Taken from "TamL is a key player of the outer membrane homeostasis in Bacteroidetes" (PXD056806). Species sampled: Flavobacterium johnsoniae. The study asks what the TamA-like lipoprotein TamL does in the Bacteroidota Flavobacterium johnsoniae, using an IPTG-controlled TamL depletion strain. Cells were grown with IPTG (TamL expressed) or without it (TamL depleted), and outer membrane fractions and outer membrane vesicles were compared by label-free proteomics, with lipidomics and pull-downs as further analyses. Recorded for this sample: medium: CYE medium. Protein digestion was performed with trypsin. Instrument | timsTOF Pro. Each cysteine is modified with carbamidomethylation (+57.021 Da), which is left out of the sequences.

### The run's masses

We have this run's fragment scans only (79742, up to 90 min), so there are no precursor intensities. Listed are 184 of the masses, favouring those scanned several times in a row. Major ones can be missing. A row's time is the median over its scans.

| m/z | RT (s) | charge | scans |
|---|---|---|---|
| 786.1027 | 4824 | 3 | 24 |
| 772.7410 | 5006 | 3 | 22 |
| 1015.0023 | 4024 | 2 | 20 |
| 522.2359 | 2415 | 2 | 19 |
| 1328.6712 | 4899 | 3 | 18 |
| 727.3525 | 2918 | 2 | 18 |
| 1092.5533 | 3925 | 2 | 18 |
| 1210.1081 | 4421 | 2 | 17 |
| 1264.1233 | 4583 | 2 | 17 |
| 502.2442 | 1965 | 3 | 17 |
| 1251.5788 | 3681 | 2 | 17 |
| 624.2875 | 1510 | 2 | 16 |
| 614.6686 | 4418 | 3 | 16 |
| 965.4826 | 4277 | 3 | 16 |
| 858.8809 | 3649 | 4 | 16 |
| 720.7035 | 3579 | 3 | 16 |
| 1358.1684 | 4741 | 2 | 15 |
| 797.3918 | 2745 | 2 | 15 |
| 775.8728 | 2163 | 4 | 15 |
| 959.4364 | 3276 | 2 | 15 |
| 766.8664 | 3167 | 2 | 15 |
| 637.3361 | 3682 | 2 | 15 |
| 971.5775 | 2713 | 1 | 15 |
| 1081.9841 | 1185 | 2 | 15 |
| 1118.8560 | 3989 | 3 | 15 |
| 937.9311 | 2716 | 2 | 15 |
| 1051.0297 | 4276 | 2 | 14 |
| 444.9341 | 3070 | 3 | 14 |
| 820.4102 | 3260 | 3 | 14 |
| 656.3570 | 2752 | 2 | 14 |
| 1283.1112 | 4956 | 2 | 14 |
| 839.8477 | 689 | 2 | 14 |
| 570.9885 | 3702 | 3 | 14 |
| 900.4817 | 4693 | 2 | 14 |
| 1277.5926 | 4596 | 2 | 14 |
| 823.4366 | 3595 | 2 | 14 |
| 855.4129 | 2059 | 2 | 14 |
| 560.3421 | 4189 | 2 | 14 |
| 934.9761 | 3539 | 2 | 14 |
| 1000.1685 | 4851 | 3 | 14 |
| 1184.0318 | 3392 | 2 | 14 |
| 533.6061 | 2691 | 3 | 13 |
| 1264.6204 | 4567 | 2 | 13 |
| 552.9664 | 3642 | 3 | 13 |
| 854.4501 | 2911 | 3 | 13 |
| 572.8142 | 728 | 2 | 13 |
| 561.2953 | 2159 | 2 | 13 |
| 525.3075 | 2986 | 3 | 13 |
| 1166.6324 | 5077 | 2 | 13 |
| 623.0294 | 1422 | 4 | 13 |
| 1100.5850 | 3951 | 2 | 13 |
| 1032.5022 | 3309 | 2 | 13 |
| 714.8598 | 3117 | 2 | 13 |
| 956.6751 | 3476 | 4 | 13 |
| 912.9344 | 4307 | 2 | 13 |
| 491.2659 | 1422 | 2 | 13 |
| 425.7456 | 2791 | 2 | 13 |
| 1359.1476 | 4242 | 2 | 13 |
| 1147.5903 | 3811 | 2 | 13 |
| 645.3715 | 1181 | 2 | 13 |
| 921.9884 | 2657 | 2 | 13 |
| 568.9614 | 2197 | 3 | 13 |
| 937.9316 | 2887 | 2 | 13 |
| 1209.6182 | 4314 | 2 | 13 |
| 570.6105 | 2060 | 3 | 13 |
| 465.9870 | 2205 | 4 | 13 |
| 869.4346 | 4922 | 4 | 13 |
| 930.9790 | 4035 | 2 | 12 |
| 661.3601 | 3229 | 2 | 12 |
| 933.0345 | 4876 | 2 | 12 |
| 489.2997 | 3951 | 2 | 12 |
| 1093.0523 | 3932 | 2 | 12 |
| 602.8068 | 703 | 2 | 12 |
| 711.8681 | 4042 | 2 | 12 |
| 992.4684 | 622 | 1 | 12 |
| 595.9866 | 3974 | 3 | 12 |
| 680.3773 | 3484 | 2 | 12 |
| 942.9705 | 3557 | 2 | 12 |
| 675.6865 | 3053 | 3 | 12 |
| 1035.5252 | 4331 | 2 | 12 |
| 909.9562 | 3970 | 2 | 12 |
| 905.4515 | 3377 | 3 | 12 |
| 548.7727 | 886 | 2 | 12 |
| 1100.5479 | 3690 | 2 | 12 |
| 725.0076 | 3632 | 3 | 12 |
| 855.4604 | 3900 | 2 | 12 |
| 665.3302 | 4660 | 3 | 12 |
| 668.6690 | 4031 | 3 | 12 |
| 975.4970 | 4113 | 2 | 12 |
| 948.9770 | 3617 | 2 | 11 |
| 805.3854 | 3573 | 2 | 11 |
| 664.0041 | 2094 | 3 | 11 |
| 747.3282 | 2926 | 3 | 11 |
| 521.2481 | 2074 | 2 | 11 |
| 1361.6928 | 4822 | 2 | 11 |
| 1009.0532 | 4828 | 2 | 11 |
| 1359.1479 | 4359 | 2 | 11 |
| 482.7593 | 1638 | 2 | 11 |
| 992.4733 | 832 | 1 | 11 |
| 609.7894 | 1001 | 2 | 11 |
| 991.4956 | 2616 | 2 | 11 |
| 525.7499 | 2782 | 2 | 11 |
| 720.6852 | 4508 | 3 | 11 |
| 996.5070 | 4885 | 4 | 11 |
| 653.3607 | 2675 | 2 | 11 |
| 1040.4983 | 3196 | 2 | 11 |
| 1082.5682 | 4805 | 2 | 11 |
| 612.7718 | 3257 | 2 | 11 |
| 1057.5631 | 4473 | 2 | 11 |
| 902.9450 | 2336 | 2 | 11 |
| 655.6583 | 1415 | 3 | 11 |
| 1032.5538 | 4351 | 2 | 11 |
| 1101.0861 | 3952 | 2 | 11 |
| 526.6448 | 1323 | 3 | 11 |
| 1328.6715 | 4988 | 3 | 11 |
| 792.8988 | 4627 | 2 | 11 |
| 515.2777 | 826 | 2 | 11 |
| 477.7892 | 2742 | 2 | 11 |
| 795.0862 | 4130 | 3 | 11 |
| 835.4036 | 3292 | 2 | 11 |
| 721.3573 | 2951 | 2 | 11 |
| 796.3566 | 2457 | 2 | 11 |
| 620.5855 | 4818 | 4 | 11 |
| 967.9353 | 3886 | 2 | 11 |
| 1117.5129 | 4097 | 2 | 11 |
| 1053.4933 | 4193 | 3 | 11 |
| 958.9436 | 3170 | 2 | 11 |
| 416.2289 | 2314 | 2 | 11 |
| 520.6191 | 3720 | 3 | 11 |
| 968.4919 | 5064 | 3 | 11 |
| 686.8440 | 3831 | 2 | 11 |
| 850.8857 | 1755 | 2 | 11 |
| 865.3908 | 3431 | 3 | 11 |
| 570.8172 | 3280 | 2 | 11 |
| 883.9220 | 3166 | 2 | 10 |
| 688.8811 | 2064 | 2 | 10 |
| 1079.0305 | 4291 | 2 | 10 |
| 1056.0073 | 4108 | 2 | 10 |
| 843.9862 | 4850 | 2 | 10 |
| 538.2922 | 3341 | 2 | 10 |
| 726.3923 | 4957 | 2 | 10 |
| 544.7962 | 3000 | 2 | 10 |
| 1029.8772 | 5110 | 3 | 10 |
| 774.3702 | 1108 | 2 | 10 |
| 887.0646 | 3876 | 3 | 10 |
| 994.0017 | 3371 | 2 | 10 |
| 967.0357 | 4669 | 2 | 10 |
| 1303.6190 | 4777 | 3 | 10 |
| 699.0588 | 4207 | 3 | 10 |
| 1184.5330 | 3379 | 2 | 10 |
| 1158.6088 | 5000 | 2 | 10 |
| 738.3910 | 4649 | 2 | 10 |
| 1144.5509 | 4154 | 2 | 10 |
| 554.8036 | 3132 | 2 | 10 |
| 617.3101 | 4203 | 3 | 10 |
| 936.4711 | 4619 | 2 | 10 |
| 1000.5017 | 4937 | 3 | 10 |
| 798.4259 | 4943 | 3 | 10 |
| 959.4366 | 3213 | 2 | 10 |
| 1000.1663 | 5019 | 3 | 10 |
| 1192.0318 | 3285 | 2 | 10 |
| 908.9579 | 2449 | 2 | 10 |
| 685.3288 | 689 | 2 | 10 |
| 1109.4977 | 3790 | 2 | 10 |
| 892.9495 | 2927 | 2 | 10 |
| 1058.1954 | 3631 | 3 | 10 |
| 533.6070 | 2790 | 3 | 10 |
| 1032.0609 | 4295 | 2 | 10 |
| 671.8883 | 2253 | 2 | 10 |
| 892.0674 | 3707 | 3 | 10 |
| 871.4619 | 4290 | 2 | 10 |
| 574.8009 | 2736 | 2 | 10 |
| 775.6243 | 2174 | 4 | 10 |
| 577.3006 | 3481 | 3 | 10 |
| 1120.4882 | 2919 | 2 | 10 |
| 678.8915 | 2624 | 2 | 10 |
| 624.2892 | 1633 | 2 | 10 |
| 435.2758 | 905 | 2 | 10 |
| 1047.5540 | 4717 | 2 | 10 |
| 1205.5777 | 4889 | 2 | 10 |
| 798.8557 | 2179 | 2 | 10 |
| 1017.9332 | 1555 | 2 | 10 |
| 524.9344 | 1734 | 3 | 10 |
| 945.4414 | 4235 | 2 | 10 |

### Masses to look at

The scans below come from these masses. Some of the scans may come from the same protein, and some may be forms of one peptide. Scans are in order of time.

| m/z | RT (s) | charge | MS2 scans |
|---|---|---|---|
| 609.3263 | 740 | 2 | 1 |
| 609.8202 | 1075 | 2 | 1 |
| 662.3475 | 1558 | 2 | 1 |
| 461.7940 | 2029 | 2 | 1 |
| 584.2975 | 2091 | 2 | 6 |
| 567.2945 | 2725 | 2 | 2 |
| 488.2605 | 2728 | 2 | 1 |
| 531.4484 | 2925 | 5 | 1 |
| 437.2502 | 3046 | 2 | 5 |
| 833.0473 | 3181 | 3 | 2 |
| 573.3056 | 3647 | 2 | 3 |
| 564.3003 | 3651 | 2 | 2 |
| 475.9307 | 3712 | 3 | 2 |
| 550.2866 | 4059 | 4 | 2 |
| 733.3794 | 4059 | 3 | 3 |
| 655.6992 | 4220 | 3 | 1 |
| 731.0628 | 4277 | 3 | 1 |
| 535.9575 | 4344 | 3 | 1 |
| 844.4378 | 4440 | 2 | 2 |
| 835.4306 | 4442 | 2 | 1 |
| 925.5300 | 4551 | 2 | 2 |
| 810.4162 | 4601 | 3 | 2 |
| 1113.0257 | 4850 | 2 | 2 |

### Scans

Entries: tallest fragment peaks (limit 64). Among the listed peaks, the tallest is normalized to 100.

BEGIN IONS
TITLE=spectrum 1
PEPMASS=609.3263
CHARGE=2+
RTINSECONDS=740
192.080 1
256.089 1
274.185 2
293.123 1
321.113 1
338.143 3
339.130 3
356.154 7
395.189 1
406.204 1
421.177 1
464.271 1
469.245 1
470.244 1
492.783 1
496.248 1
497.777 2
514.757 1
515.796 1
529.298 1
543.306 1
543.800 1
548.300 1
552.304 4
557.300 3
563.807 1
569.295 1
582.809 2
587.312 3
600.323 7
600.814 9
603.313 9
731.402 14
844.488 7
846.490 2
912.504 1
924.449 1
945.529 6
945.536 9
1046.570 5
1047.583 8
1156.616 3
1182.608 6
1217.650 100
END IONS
Ion assignments: 256.089 b3-NH3+; 274.185 y2+; 356.154 b4-H2O+; 464.271 y8-H2O++; 469.245 b5-H2O+; 543.306 y10-H2O++; 543.800 y10-NH3++; 552.304 y10++; 600.323 prec-H2O++; 600.814 prec-NH3++; 603.313 y5+; 731.402 y6+; 844.488 y7+; 945.536 y8+; 1046.570 y9+; 1217.650 prec+
Peptide matches:
  NGTTLKEEAVR 99%
Source protein: Fumarate hydratase class II (fumC, A5FAJ1)

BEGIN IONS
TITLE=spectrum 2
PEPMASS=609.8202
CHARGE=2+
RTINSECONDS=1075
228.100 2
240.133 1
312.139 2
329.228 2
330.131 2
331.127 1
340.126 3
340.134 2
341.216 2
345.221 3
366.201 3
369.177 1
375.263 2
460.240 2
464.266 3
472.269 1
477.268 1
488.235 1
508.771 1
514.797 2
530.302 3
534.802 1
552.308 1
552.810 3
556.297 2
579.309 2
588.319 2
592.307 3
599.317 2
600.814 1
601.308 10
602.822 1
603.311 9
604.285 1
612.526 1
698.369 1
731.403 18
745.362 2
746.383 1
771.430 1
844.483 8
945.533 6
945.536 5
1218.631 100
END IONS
Against scan 1, the neutral mass is about 0.99 Da heavier. Recurring here: that scan's y5+, y6+, y7+, y8+ and y10++.
Ion assignments: 330.131 int. EEA; 345.221 y3+; 366.201 y6++; 460.240 a5+; 464.266 y8-H2O++; 488.235 b5+; 514.797 y9-H2O++; 552.308 y10++; 600.814 prec-H2O++; 601.308 prec-NH3++; 603.311 y5+; 731.403 y6+; 745.362 b7+; 844.483 y7+; 945.536 y8+; 1218.631 prec+
Peptide matches:
  N(+0.98)GTTLKEEAVR 98%
Source protein: Fumarate hydratase class II (fumC, A5FAJ1)

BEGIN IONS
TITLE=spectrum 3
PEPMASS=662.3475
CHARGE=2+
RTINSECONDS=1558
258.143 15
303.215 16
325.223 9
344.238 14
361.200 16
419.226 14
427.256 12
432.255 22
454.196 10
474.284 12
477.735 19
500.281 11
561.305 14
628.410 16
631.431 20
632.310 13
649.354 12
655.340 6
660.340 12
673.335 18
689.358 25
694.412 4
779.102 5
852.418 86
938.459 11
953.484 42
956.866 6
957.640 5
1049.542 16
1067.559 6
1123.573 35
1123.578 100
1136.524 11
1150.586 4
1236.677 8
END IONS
Ion assignments: 258.143 b3+; 303.215 y2+; 432.255 y3+; 561.305 y4+; 689.358 y5+; 852.418 y6+; 953.484 y7+; 1049.542 y8-NH3+; 1123.573 y9+; 1236.677 y10+
Peptide matches:
  SLGLTYQEEKR 99%
Source protein: ATP-binding cassette, subfamily B (SAMN05444388_11398, A0A1M5UCF9)

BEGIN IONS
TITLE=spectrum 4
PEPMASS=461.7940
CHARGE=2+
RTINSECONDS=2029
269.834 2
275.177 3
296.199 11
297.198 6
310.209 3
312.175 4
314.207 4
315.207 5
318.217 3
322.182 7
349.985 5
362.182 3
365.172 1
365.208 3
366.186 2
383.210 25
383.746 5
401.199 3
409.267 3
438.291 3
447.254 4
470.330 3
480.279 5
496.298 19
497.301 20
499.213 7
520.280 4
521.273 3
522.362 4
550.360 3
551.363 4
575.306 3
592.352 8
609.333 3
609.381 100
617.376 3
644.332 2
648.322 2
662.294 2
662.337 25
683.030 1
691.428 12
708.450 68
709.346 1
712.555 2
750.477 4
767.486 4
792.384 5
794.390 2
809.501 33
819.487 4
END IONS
Ion assignments: 296.199 b3-H2O+; 312.175 y2+; 314.207 b3+; 366.186 y3-NH3+; 383.210 y3+; 496.298 y4+; 522.362 b5-H2O+; 592.352 y5-NH3+; 609.381 y5+; 691.428 y6-NH3+; 708.450 y6+; 809.501 y7+
Peptide matches:
  ITVLIAHR 99%
Source protein: ATP-binding cassette, subfamily B (SAMN05444388_11398, A0A1M5UCF9)

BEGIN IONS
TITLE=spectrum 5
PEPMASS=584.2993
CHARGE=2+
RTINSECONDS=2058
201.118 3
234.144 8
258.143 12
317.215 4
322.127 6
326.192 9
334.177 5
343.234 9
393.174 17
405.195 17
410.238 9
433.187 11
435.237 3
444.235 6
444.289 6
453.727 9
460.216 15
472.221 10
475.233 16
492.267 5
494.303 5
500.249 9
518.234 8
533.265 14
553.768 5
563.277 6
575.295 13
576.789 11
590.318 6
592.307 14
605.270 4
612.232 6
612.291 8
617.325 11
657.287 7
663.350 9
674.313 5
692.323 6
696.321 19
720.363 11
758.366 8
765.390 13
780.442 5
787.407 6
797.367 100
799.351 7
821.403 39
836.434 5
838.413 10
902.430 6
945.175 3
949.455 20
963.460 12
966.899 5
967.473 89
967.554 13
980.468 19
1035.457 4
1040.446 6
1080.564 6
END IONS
Against scan 3, the neutral mass is about 156.10 Da lighter. The peaks in common include that scan's b3+. Moved by the same mass: scan 3's y5+ to 533.265 (y4+ here), y6+ to 696.321 (y5+ here), y9+ to 967.473 (y8+ here), y10+ to 1080.564 (y9+ here).
Ion assignments: 258.143 b3+; 393.174 int. TYQ; 405.195 y3+; 475.233 y8-H2O++; 533.265 y4+; 575.295 prec-H2O++; 617.325 b6-H2O+; 696.321 y5+; 797.367 y6+; 949.455 y8-H2O+; 967.473 y8+; 1080.564 y9+
Peptide matches:
  SLGLTYQEEK 99%
Source protein: ATP-binding cassette, subfamily B (SAMN05444388_11398, A0A1M5UCF9)

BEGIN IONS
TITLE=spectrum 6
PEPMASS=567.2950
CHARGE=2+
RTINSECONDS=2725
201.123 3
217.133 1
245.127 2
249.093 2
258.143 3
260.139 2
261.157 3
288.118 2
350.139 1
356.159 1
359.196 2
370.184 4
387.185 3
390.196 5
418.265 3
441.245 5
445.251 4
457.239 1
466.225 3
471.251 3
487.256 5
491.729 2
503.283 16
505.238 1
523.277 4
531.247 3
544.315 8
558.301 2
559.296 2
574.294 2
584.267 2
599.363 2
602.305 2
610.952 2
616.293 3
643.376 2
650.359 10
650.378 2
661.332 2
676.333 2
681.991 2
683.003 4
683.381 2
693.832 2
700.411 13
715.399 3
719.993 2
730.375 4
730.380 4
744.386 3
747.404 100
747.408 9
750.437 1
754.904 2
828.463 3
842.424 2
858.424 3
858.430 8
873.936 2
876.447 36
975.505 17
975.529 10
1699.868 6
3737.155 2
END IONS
Ion assignments: 217.133 int. PF-CO; 245.127 int. PF; 258.143 b3+; 261.157 y2+; 387.185 b4+; 390.196 y3+; 466.225 b5-H2O+; 487.256 int. EPFL; 503.283 y4+; 558.301 prec-H2O++; 650.359 y5+; 730.375 y6-NH3+; 744.386 b7+; 747.404 y6+; 858.430 y7-H2O+; 876.447 y7+; 975.505 y8+
Peptide matches:
  SAVEPFLENK 99%
Source protein: Protease-4 (SAMN05444388_101194, A0A1M5G010)
Probable second peptide in the scan: ASFQGVVNVGR [z=2] - 445.251 y4+; 544.315 y5+; 700.411 y7+; 828.463 y8+; 975.529 y9+

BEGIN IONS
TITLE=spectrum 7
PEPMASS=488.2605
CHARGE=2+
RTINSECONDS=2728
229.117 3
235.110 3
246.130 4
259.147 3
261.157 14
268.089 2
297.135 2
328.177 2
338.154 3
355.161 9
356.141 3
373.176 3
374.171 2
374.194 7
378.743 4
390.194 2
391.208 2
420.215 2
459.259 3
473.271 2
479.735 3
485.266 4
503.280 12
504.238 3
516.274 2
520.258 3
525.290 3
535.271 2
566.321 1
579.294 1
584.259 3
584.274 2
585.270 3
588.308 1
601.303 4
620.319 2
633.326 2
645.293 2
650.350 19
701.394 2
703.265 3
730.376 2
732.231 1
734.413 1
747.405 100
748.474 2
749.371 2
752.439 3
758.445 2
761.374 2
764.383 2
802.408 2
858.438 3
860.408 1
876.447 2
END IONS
Relative to scan 6, the neutral mass is about 158.07 Da lighter. Recurring here: that scan's y2+, y3+, y4+, y5+, y6+ and y7+. Shifted by that mass: scan 6's b4+ to 229.117 (b2+ here).
Ion assignments: 229.117 b2+; 261.157 y2+; 373.176 y3-NH3+; 374.171 int. EPF; 390.194 y3+; 485.266 y4-H2O+; 503.280 y4+; 633.326 y5-NH3+; 650.350 y5+; 730.376 y6-NH3+; 747.405 y6+; 858.438 y7-H2O+; 876.447 y7+
Peptide matches:
  VEPFLENK 99%
Source protein: Protease-4 (SAMN05444388_101194, A0A1M5G010)

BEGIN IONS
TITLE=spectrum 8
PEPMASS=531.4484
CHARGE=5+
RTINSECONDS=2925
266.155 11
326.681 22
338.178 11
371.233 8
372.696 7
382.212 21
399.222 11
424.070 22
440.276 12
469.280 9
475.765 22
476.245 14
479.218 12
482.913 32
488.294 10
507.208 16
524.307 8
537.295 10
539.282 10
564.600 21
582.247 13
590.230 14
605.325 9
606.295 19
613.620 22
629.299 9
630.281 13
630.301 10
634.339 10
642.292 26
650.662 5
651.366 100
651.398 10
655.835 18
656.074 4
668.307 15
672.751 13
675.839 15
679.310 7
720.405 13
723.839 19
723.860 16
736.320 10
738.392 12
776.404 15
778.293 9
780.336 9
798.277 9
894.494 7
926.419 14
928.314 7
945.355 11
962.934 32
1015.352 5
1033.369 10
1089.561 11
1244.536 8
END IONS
Ion assignments: 371.233 a4+; 399.222 b4+; 440.276 y3+; 475.765 y8++; 482.913 y12+++; 537.295 y4-NH3+; 630.301 b6+; 634.339 y5-NH3+; 642.292 y16+++; 651.366 y5+; 723.860 y12++; 962.934 y16++
Peptide matches:
  LLGDACVSFDEHCAQGIEPNHKR 90%
Source protein: Fumarate hydratase class II (fumC, A5FAJ1)

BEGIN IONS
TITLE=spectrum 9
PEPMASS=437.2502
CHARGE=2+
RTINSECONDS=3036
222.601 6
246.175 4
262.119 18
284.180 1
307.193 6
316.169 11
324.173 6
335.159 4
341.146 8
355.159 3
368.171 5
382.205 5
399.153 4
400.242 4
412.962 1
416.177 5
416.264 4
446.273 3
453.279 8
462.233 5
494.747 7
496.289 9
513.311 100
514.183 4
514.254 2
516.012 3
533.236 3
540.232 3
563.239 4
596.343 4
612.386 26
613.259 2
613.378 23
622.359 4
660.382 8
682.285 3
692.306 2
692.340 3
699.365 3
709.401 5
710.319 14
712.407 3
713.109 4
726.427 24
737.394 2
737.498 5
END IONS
Ion assignments: 262.119 b2+; 416.264 y3+; 496.289 y4-NH3+; 513.311 y4+; 612.386 y5+; 709.401 y6-NH3+; 726.427 y6+
Peptide matches:
  FNVPQIR 99%
Source protein: Succinylglutamate desuccinylase/aspartoacylase (Fjoh_0725, A5FM02)

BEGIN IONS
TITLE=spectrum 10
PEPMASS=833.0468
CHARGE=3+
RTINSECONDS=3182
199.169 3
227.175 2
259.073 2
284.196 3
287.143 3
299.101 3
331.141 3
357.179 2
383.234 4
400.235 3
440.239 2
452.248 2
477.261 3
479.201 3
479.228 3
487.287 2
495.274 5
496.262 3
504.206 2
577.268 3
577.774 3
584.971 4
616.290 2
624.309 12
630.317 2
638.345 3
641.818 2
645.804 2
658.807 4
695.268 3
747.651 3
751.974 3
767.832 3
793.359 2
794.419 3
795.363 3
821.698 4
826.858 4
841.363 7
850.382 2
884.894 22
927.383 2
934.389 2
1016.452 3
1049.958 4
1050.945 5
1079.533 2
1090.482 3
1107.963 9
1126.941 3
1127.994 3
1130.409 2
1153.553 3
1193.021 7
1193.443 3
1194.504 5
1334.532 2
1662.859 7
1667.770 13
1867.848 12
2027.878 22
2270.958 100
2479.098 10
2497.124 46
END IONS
Compared with scan 8, the neutral mass is about 156.09 Da lighter. Shifted by that mass, divided by the ion's charge: that scan's y5+ to 495.274 (y4+ here), y12++ to 645.804 (y11++ here), y16++ to 884.894 (y15++ here).
Ion assignments: 227.175 b2+; 284.196 b3+; 331.141 int. ACV; 357.179 int. LGDA; 452.248 b5-H2O+; 495.274 y4+; 577.268 y10++; 577.774 y10++ M+1; 624.309 y5+; 645.804 y11++; 767.832 y13++; 794.419 y7+; 841.363 y14++; 884.894 y15++; 1049.958 y18++; 1153.553 y10+; 1867.848 y16+; 2027.878 y17+; 2270.958 y20+; 2497.124 prec+
Peptide matches:
  LLGDACVSFDEHCAQGIEPNHK 99%
Source protein: Fumarate hydratase class II (fumC, A5FAJ1)

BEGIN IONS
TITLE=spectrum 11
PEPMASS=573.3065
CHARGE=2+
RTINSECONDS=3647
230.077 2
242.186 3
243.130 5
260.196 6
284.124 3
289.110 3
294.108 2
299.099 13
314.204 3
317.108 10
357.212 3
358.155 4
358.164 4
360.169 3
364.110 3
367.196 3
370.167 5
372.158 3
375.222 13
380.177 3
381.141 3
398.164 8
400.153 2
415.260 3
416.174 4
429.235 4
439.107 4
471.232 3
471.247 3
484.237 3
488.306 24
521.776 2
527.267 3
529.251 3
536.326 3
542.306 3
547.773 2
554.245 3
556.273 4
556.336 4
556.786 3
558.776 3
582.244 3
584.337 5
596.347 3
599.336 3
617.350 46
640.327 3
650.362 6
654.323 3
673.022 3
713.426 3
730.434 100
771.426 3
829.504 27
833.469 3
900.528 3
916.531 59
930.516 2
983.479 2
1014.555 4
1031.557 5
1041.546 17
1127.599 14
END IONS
Ion assignments: 230.077 b2+; 242.186 y2-H2O+; 260.196 y2+; 289.110 a3+; 299.099 b3-H2O+; 317.108 b3+; 357.212 y3-H2O+; 375.222 y3+; 398.164 b4-H2O+; 416.174 b4+; 429.235 int. SVIE; 488.306 y4+; 599.336 y5-H2O+; 617.350 y5+; 730.434 y6+; 829.504 y7+; 916.531 y8+; 1031.557 y9+
Peptide matches:
  NDSVIELDLK 99%
Source protein: Protease-4 (SAMN05444388_101194, A0A1M5G010)

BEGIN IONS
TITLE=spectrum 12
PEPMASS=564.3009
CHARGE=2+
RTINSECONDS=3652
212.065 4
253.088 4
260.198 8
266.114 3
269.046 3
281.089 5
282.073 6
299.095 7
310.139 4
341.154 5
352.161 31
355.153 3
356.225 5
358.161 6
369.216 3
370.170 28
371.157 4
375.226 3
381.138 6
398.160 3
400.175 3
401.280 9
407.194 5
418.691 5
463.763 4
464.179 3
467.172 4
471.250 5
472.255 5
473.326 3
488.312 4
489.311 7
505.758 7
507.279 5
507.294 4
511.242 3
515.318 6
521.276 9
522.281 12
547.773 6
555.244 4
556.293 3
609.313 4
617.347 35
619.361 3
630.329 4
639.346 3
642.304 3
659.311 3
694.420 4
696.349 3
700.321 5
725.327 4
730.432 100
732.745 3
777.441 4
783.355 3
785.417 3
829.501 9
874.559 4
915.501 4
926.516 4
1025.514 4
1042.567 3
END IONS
Against scan 11, the neutral mass is about 18.01 Da lighter. Recurring here: scan 11's y2+, y3+, y4+, y5+, y6+ and y7+. Shifted by that mass: that scan's b2+ to 212.065, b3+ to 299.095, b4+ to 398.160.
Ion assignments: 212.065 b2+; 260.198 y2+; 281.089 b3-H2O+; 282.073 b3-NH3+; 299.095 b3+; 358.161 int. ELD; 370.170 a4+; 375.226 y3+; 381.138 b4-NH3+; 398.160 b4+; 488.312 y4+; 507.279 y9++; 511.242 b5+; 617.347 y5+; 730.432 y6+; 829.501 y7+
Peptide matches:
  ND(-18.01)SVIELDLK 75%
  NDS(-18.01)VIELDLK 15%
Source protein: Protease-4 (SAMN05444388_101194, A0A1M5G010)

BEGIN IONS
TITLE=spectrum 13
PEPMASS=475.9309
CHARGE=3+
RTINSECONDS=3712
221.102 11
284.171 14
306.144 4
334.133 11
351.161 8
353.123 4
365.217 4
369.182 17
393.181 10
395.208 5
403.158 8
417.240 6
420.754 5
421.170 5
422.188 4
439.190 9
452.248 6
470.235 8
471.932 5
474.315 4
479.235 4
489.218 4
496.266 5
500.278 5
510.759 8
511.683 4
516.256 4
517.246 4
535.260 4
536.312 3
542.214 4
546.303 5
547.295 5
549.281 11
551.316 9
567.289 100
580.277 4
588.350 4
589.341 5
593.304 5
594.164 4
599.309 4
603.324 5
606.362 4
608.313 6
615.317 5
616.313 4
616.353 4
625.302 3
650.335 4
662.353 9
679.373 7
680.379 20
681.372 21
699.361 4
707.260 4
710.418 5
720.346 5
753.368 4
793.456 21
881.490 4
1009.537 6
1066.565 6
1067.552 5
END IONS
Ion assignments: 284.171 y2+; 395.208 y3-H2O+; 421.170 int. FGES; 470.235 y4+; 496.266 y9-H2O++; 546.303 b5+; 549.281 y5-H2O+; 567.289 y5+; 615.317 b6-H2O+; 662.353 y6-H2O+; 680.379 y6+; 793.456 y7+; 1009.537 y9+; 1066.565 y10+
Peptide matches:
  VIFGESILPGEHK 99%
Source protein: Succinylglutamate desuccinylase/aspartoacylase (Fjoh_0725, A5FM02)

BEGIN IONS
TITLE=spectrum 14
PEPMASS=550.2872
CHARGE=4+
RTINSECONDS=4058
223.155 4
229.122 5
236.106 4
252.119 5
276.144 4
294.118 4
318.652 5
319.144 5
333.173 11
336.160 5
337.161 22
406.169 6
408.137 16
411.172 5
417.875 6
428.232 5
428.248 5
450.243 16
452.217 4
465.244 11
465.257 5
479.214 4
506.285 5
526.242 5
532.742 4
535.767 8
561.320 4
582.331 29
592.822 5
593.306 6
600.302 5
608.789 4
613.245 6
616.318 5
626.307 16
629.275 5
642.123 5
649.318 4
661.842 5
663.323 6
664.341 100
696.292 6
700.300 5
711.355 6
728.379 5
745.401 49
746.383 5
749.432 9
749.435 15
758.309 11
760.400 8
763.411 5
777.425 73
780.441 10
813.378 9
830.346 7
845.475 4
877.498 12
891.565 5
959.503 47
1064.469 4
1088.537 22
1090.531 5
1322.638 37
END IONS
Ion assignments: 337.161 b3+; 417.875 y10+++; 428.248 y4-NH3+; 450.243 b4+; 465.244 int. HLVD; 465.257 b9-H2O++; 535.767 y9-H2O++; 582.331 y5+; 626.307 y10++; 664.341 b6+; 711.355 y12++; 728.379 y6-NH3+; 745.401 y6+; 749.432 a7+; 760.400 b7-NH3+; 777.425 b7+; 959.503 y8+; 1088.537 y9+; 1322.638 y11+
Peptide matches:
  AQHLVDIVAYEDVYHNAIK 99%
Source protein: Protease-4 (SAMN05444388_101194, A0A1M5G010)

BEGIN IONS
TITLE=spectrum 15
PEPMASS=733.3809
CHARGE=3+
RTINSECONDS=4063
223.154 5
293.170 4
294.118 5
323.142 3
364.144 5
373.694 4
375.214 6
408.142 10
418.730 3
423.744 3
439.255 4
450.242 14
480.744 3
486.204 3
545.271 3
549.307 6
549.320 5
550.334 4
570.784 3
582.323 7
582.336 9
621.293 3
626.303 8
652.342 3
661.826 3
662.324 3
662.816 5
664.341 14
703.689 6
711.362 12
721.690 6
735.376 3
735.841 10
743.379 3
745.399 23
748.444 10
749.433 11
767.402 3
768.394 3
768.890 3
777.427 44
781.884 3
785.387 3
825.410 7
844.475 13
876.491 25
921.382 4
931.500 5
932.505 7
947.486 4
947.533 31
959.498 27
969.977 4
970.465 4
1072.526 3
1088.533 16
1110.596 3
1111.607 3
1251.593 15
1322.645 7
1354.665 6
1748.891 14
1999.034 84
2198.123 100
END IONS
Same neutral mass as scan 14, at another charge and at about the same time. Recurring here: scan 14's b7+, y5+, y6+, y8+, y9+, y10++, y11+ and y12++.
Ion assignments: 408.142 int. YED; 450.242 b4+; 549.320 b5+; 582.336 y5+; 626.303 y10++; 661.826 y11++; 662.324 y11++ M+1; 664.341 b6+; 711.362 y12++; 745.399 y6+; 749.433 a7+; 777.427 b7+; 825.410 y14++; 844.475 y7+; 876.491 b8+; 931.500 y16++; 947.533 b9+; 959.498 y8+; 969.977 b17++; 1088.533 y9+; 1110.596 b10+; 1111.607 b10+ M+1; 1251.593 y10+; 1322.645 y11+; 1354.665 b12+; 1748.891 y15+; 1999.034 y17+; 2198.123 prec+
Peptide matches:
  AQHLVDIVAYEDVYHNAIK 99%
Source protein: Protease-4 (SAMN05444388_101194, A0A1M5G010)

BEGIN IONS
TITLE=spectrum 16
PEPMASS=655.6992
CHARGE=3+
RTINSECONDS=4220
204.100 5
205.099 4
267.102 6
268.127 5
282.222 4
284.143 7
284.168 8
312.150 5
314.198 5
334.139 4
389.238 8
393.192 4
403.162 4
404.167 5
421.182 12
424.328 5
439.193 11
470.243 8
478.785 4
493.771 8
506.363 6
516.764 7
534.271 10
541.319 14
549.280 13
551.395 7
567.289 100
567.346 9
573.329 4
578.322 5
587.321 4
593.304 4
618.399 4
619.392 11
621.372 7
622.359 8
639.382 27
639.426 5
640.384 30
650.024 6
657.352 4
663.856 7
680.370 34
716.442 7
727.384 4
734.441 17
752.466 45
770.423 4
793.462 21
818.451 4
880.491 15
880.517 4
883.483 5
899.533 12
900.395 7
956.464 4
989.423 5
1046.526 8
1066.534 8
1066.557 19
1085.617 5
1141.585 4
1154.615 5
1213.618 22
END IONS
Relative to scan 13, the neutral mass is about 539.30 Da heavier. Recurring here: scan 13's y2+, y4+, y5+, y6+, y7+ and y10+. Moved by the same mass: scan 13's b5+ to 1085.617 (b10+ here).
Ion assignments: 205.099 int. FG; 284.143 y5++; 284.168 y2+; 334.139 int. FGE; 421.182 int. PGEH; 470.243 y4+; 478.785 b9++; 549.280 y5-H2O+; 567.289 y5+; 621.372 b6-H2O+; 622.359 b6-NH3+; 639.382 b6+; 650.024 prec-NH3+++; 663.856 y12++; 680.370 y6+; 752.466 b7+; 793.462 y7+; 818.451 y15++; 880.491 y8+; 899.533 b8+; 1066.557 y10+; 1085.617 b10+; 1154.615 b11-H2O+; 1213.618 y11+
Peptide matches:
  NSKPLVIFGESILPGEHK 99%
Source protein: Succinylglutamate desuccinylase/aspartoacylase (Fjoh_0725, A5FM02)

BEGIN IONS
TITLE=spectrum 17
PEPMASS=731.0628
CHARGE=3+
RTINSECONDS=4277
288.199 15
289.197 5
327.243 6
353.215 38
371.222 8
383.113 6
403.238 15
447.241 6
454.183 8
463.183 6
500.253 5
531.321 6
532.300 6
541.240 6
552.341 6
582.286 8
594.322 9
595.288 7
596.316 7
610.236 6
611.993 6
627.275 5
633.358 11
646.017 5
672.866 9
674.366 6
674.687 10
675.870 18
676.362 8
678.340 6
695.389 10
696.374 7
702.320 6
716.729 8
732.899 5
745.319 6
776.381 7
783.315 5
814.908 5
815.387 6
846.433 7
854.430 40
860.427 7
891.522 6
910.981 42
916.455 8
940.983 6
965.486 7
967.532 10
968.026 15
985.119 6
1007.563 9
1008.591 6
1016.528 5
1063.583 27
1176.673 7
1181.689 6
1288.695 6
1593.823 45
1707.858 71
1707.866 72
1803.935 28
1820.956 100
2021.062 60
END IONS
Ion assignments: 288.199 y2+; 353.215 b4-H2O+; 371.222 b4+; 403.238 y3+; 447.241 y7++; 531.321 y4+; 532.300 y9++; 675.870 y12++; 854.430 y15++; 910.981 y16++; 967.532 y17++; 968.026 y17++ M+1; 1063.583 y9+; 1176.673 y10+; 1593.823 y14+; 1707.866 y15+; 1803.935 y16-NH3+; 1820.956 y16+; 2021.062 y18+
Peptide matches:
  GISILNDQSSLGLAQYKDLR 99%
Source protein: Protease-4 (SAMN05444388_101194, A0A1M5G010)

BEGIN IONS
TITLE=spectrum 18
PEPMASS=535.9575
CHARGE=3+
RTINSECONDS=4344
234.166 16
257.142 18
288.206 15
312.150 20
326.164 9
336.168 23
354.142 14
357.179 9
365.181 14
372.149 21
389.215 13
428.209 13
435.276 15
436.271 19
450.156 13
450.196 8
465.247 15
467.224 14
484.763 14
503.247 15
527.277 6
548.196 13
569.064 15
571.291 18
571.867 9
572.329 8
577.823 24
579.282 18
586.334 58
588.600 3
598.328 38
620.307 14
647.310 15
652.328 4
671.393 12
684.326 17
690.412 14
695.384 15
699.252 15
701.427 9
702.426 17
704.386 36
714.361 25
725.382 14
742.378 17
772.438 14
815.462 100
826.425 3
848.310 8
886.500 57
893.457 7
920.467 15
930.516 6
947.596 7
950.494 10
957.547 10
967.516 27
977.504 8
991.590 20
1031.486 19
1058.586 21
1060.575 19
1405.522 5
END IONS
Ion assignments: 288.206 y2+; 435.276 y3+; 572.329 y4+; 577.823 y10-NH3++; 586.334 y10++; 671.393 y5+; 772.438 y6+; 930.516 y8+; 1058.586 y9+
Peptide matches:
  SLSFIQGTTVHFLR 90%
Source protein: ATP-binding cassette, subfamily B (SAMN05444388_11398, A0A1M5UCF9)

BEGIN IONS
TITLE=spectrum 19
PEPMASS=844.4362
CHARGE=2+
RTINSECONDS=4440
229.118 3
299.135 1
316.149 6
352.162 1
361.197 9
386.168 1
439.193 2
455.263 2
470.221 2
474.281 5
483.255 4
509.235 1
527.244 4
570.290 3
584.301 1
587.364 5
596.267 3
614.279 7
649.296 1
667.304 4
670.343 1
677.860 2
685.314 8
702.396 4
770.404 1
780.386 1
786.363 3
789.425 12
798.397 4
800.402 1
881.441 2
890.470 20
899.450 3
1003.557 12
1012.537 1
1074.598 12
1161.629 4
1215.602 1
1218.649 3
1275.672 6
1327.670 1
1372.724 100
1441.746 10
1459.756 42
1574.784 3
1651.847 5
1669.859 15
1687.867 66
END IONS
Ion assignments: 229.118 b2+; 299.135 int. SPGG; 316.149 b3+; 361.197 y2+; 470.221 b5+; 474.281 y3+; 483.255 int. PGGSAL; 509.235 b6-H2O+; 527.244 b6+; 587.364 y4+; 596.267 b7-H2O+; 614.279 b7+; 667.304 b8-H2O+; 677.860 y13-H2O++; 685.314 b8+; 702.396 y5+; 770.404 a9+; 780.386 b9-H2O+; 789.425 y6+; 798.397 b9+; 881.441 b10-H2O+; 890.470 y7+; 899.450 b10+; 1003.557 y8+; 1074.598 y9+; 1161.629 y10+; 1218.649 y11+; 1275.672 y12+; 1327.670 b14+; 1372.724 y13+; 1441.746 y14-H2O+; 1459.756 y14+; 1574.784 y15+; 1687.867 prec+
Peptide matches:
  IDSPGGSALTSDLIWR 99%
Source protein: Protease-4 (SAMN05444388_101194, A0A1M5G010)

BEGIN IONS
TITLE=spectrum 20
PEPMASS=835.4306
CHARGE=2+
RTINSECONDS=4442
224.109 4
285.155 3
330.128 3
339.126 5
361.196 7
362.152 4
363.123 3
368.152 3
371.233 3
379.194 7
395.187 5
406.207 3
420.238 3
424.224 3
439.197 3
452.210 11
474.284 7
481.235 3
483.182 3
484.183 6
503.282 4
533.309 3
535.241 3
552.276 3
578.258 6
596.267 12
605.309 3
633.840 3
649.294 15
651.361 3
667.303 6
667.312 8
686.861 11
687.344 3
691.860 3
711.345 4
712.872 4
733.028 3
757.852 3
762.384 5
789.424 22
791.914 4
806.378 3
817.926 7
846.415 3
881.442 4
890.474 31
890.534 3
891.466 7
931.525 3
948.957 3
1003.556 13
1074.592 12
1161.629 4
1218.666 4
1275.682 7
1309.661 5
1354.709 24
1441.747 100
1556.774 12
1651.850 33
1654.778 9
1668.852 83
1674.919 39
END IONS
Compared with scan 19, the neutral mass is about 18.01 Da lighter. The peaks in common include scan 19's y3+, y6+, y7+, y8+, y9+, y10+, y11+ and y12+. Moved by the same mass: that scan's b5+ to 452.210, b7+ to 596.267, b8+ to 667.303, b10+ to 881.442, b14+ to 1309.661.
Ion assignments: 361.196 y2+; 395.187 b4+; 452.210 b5+; 474.284 y3+; 578.258 b7-H2O+; 596.267 b7+; 649.294 b8-H2O+; 667.303 b8+; 686.861 y13++; 712.872 y14-NH3++; 762.384 b9-H2O+; 789.424 y6+; 881.442 b10+; 890.474 y7+; 1003.556 y8+; 1074.592 y9+; 1161.629 y10+; 1218.666 y11+; 1275.682 y12+; 1309.661 b14+; 1354.709 y13-H2O+; 1441.747 y14+; 1556.774 y15+
Peptide matches:
  IDS(-18.01)PGGSALTSDLIWR 70%
  ID(-18.01)SPGGSALTSDLIWR 20%
Source protein: Protease-4 (SAMN05444388_101194, A0A1M5G010)

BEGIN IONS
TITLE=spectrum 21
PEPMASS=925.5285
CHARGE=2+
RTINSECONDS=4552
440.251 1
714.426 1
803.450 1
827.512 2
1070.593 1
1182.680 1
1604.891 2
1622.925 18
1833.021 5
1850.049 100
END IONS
Ion assignments: 714.426 y7+; 803.450 y15-NH3++; 827.512 y8+; 1070.593 y10+; 1604.891 b15+; 1622.925 y15+; 1850.049 prec+
Peptide matches:
  NIPVDKLNEIANGLLAR 90%
Source protein: Protease-4 (SAMN05444388_101194, A0A1M5G010)

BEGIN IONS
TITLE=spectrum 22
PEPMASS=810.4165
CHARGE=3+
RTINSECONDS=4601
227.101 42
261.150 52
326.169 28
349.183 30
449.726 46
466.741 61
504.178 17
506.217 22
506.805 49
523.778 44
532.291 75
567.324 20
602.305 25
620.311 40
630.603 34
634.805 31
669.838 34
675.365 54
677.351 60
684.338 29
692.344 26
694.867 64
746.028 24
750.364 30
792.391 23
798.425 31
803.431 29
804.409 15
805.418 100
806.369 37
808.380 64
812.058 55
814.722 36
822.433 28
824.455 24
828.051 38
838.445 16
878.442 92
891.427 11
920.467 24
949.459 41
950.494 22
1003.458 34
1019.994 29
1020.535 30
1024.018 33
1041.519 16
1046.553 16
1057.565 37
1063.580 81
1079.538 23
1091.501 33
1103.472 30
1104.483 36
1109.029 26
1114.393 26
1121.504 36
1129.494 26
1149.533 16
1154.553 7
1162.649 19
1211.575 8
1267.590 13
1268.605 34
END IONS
Ion assignments: 326.169 int. PEV; 349.183 a3+; 466.741 y8-H2O++; 523.778 y9-NH3++; 532.291 y9++; 675.365 y6+; 694.867 y12++; 804.409 b13++; 805.418 y7-NH3+; 822.433 y7+; 878.442 b7+; 950.494 y8+; 1019.994 b17-NH3++; 1041.519 b8+; 1046.553 y9-NH3+; 1063.580 y9+; 1162.649 y10+; 1267.590 b10+
Peptide matches:
  VNYKPFEYPEVLQFTEAINK 90%
Source protein: ribonucleoside-diphosphate reductase (Fjoh_4066, A5FCJ5)

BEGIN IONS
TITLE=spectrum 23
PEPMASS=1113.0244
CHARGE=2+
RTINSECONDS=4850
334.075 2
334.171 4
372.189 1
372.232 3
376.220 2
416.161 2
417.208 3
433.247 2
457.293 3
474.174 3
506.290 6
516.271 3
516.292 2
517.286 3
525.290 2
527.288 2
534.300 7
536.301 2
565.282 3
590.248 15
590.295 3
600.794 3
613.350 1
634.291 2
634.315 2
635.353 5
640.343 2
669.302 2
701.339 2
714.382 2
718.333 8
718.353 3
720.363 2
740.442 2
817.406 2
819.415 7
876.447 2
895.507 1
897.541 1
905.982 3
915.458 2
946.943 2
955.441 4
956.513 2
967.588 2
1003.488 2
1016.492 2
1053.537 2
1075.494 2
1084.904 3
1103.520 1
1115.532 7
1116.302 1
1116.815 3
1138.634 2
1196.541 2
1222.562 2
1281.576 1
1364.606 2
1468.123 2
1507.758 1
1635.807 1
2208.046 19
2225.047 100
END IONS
Ion assignments: 334.171 b3+; 433.247 b4+; 534.300 b5+; 590.248 y5+; 718.353 y6+; 817.406 y7+; 1003.488 y8+; 1222.562 b11+; 1635.807 b14+; 2225.047 prec+
Peptide matches:
  LGYVTPEDFEAWVKPEDMV 90%
Source protein: Fumarate hydratase class II (fumC, A5FAJ1)

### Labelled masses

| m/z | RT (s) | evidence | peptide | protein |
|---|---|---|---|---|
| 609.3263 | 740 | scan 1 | NGTTLKEEAVR | fumC |
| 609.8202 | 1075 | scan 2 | N(+0.98)GTTLKEEAVR | fumC |
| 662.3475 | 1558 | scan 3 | SLGLTYQEEKR | ATP-binding cassette, subfamily B (A0A1M5UCF9) |
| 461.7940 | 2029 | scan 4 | ITVLIAHR | ATP-binding cassette, subfamily B (A0A1M5UCF9) |
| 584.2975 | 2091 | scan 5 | SLGLTYQEEK | ATP-binding cassette, subfamily B (A0A1M5UCF9) |
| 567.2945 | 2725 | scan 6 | SAVEPFLENK | Protease-4 (A0A1M5G010) |
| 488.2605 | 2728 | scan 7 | VEPFLENK | Protease-4 (A0A1M5G010) |
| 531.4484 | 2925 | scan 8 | LLGDACVSFDEHCAQGIEPNHKR | fumC |
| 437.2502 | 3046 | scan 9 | FNVPQIR | Succinylglutamate desuccinylase/aspartoacylase (A5FM02) |
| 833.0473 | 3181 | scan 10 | LLGDACVSFDEHCAQGIEPNHK | fumC |
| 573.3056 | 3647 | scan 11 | NDSVIELDLK | Protease-4 (A0A1M5G010) |
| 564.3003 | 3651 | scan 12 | ND(-18.01)SVIELDLK (site uncertain) | Protease-4 (A0A1M5G010) |
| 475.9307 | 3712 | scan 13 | VIFGESILPGEHK | Succinylglutamate desuccinylase/aspartoacylase (A5FM02) |
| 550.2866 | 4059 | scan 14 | AQHLVDIVAYEDVYHNAIK | Protease-4 (A0A1M5G010) |
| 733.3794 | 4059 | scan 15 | AQHLVDIVAYEDVYHNAIK | Protease-4 (A0A1M5G010) |
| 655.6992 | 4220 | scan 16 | NSKPLVIFGESILPGEHK | Succinylglutamate desuccinylase/aspartoacylase (A5FM02) |
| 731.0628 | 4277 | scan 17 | GISILNDQSSLGLAQYKDLR | Protease-4 (A0A1M5G010) |
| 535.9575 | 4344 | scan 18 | SLSFIQGTTVHFLR | ATP-binding cassette, subfamily B (A0A1M5UCF9) |
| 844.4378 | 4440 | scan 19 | IDSPGGSALTSDLIWR | Protease-4 (A0A1M5G010) |
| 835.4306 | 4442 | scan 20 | IDS(-18.01)PGGSALTSDLIWR (site uncertain) | Protease-4 (A0A1M5G010) |
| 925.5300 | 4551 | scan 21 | NIPVDKLNEIANGLLAR | Protease-4 (A0A1M5G010) |
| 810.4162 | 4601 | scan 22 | VNYKPFEYPEVLQFTEAINK | ribonucleoside-diphosphate reductase (A5FCJ5) |
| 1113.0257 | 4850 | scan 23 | LGYVTPEDFEAWVKPEDMV | fumC |

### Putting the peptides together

- Scans 1, 2, 8, 10 and 23: 4 peptides of Fumarate hydratase class II (fumC, A5FAJ1). These scans cover residues 376-398 and 432-461 of its 461 residues.
- Scans 3, 4, 5 and 18: 4 peptides of ATP-binding cassette, subfamily B (SAMN05444388_11398, A0A1M5UCF9). These scans cover residues 216-226, 247-260 and 528-535 of its 581 residues.
- Scans 6, 7, 11, 12, 14, 15, 17, 19, 20 and 21: 7 peptides of Protease-4 (SAMN05444388_101194, A0A1M5G010). These scans cover residues 42-51, 95-114, 189-198, 227-243, 250-268 and 348-363 of its 585 residues.
- Scans 9, 13 and 16: 3 peptides of Succinylglutamate desuccinylase/aspartoacylase (Fjoh_0725, A5FM02). These scans cover residues 3-20 and 150-156 of its 326 residues.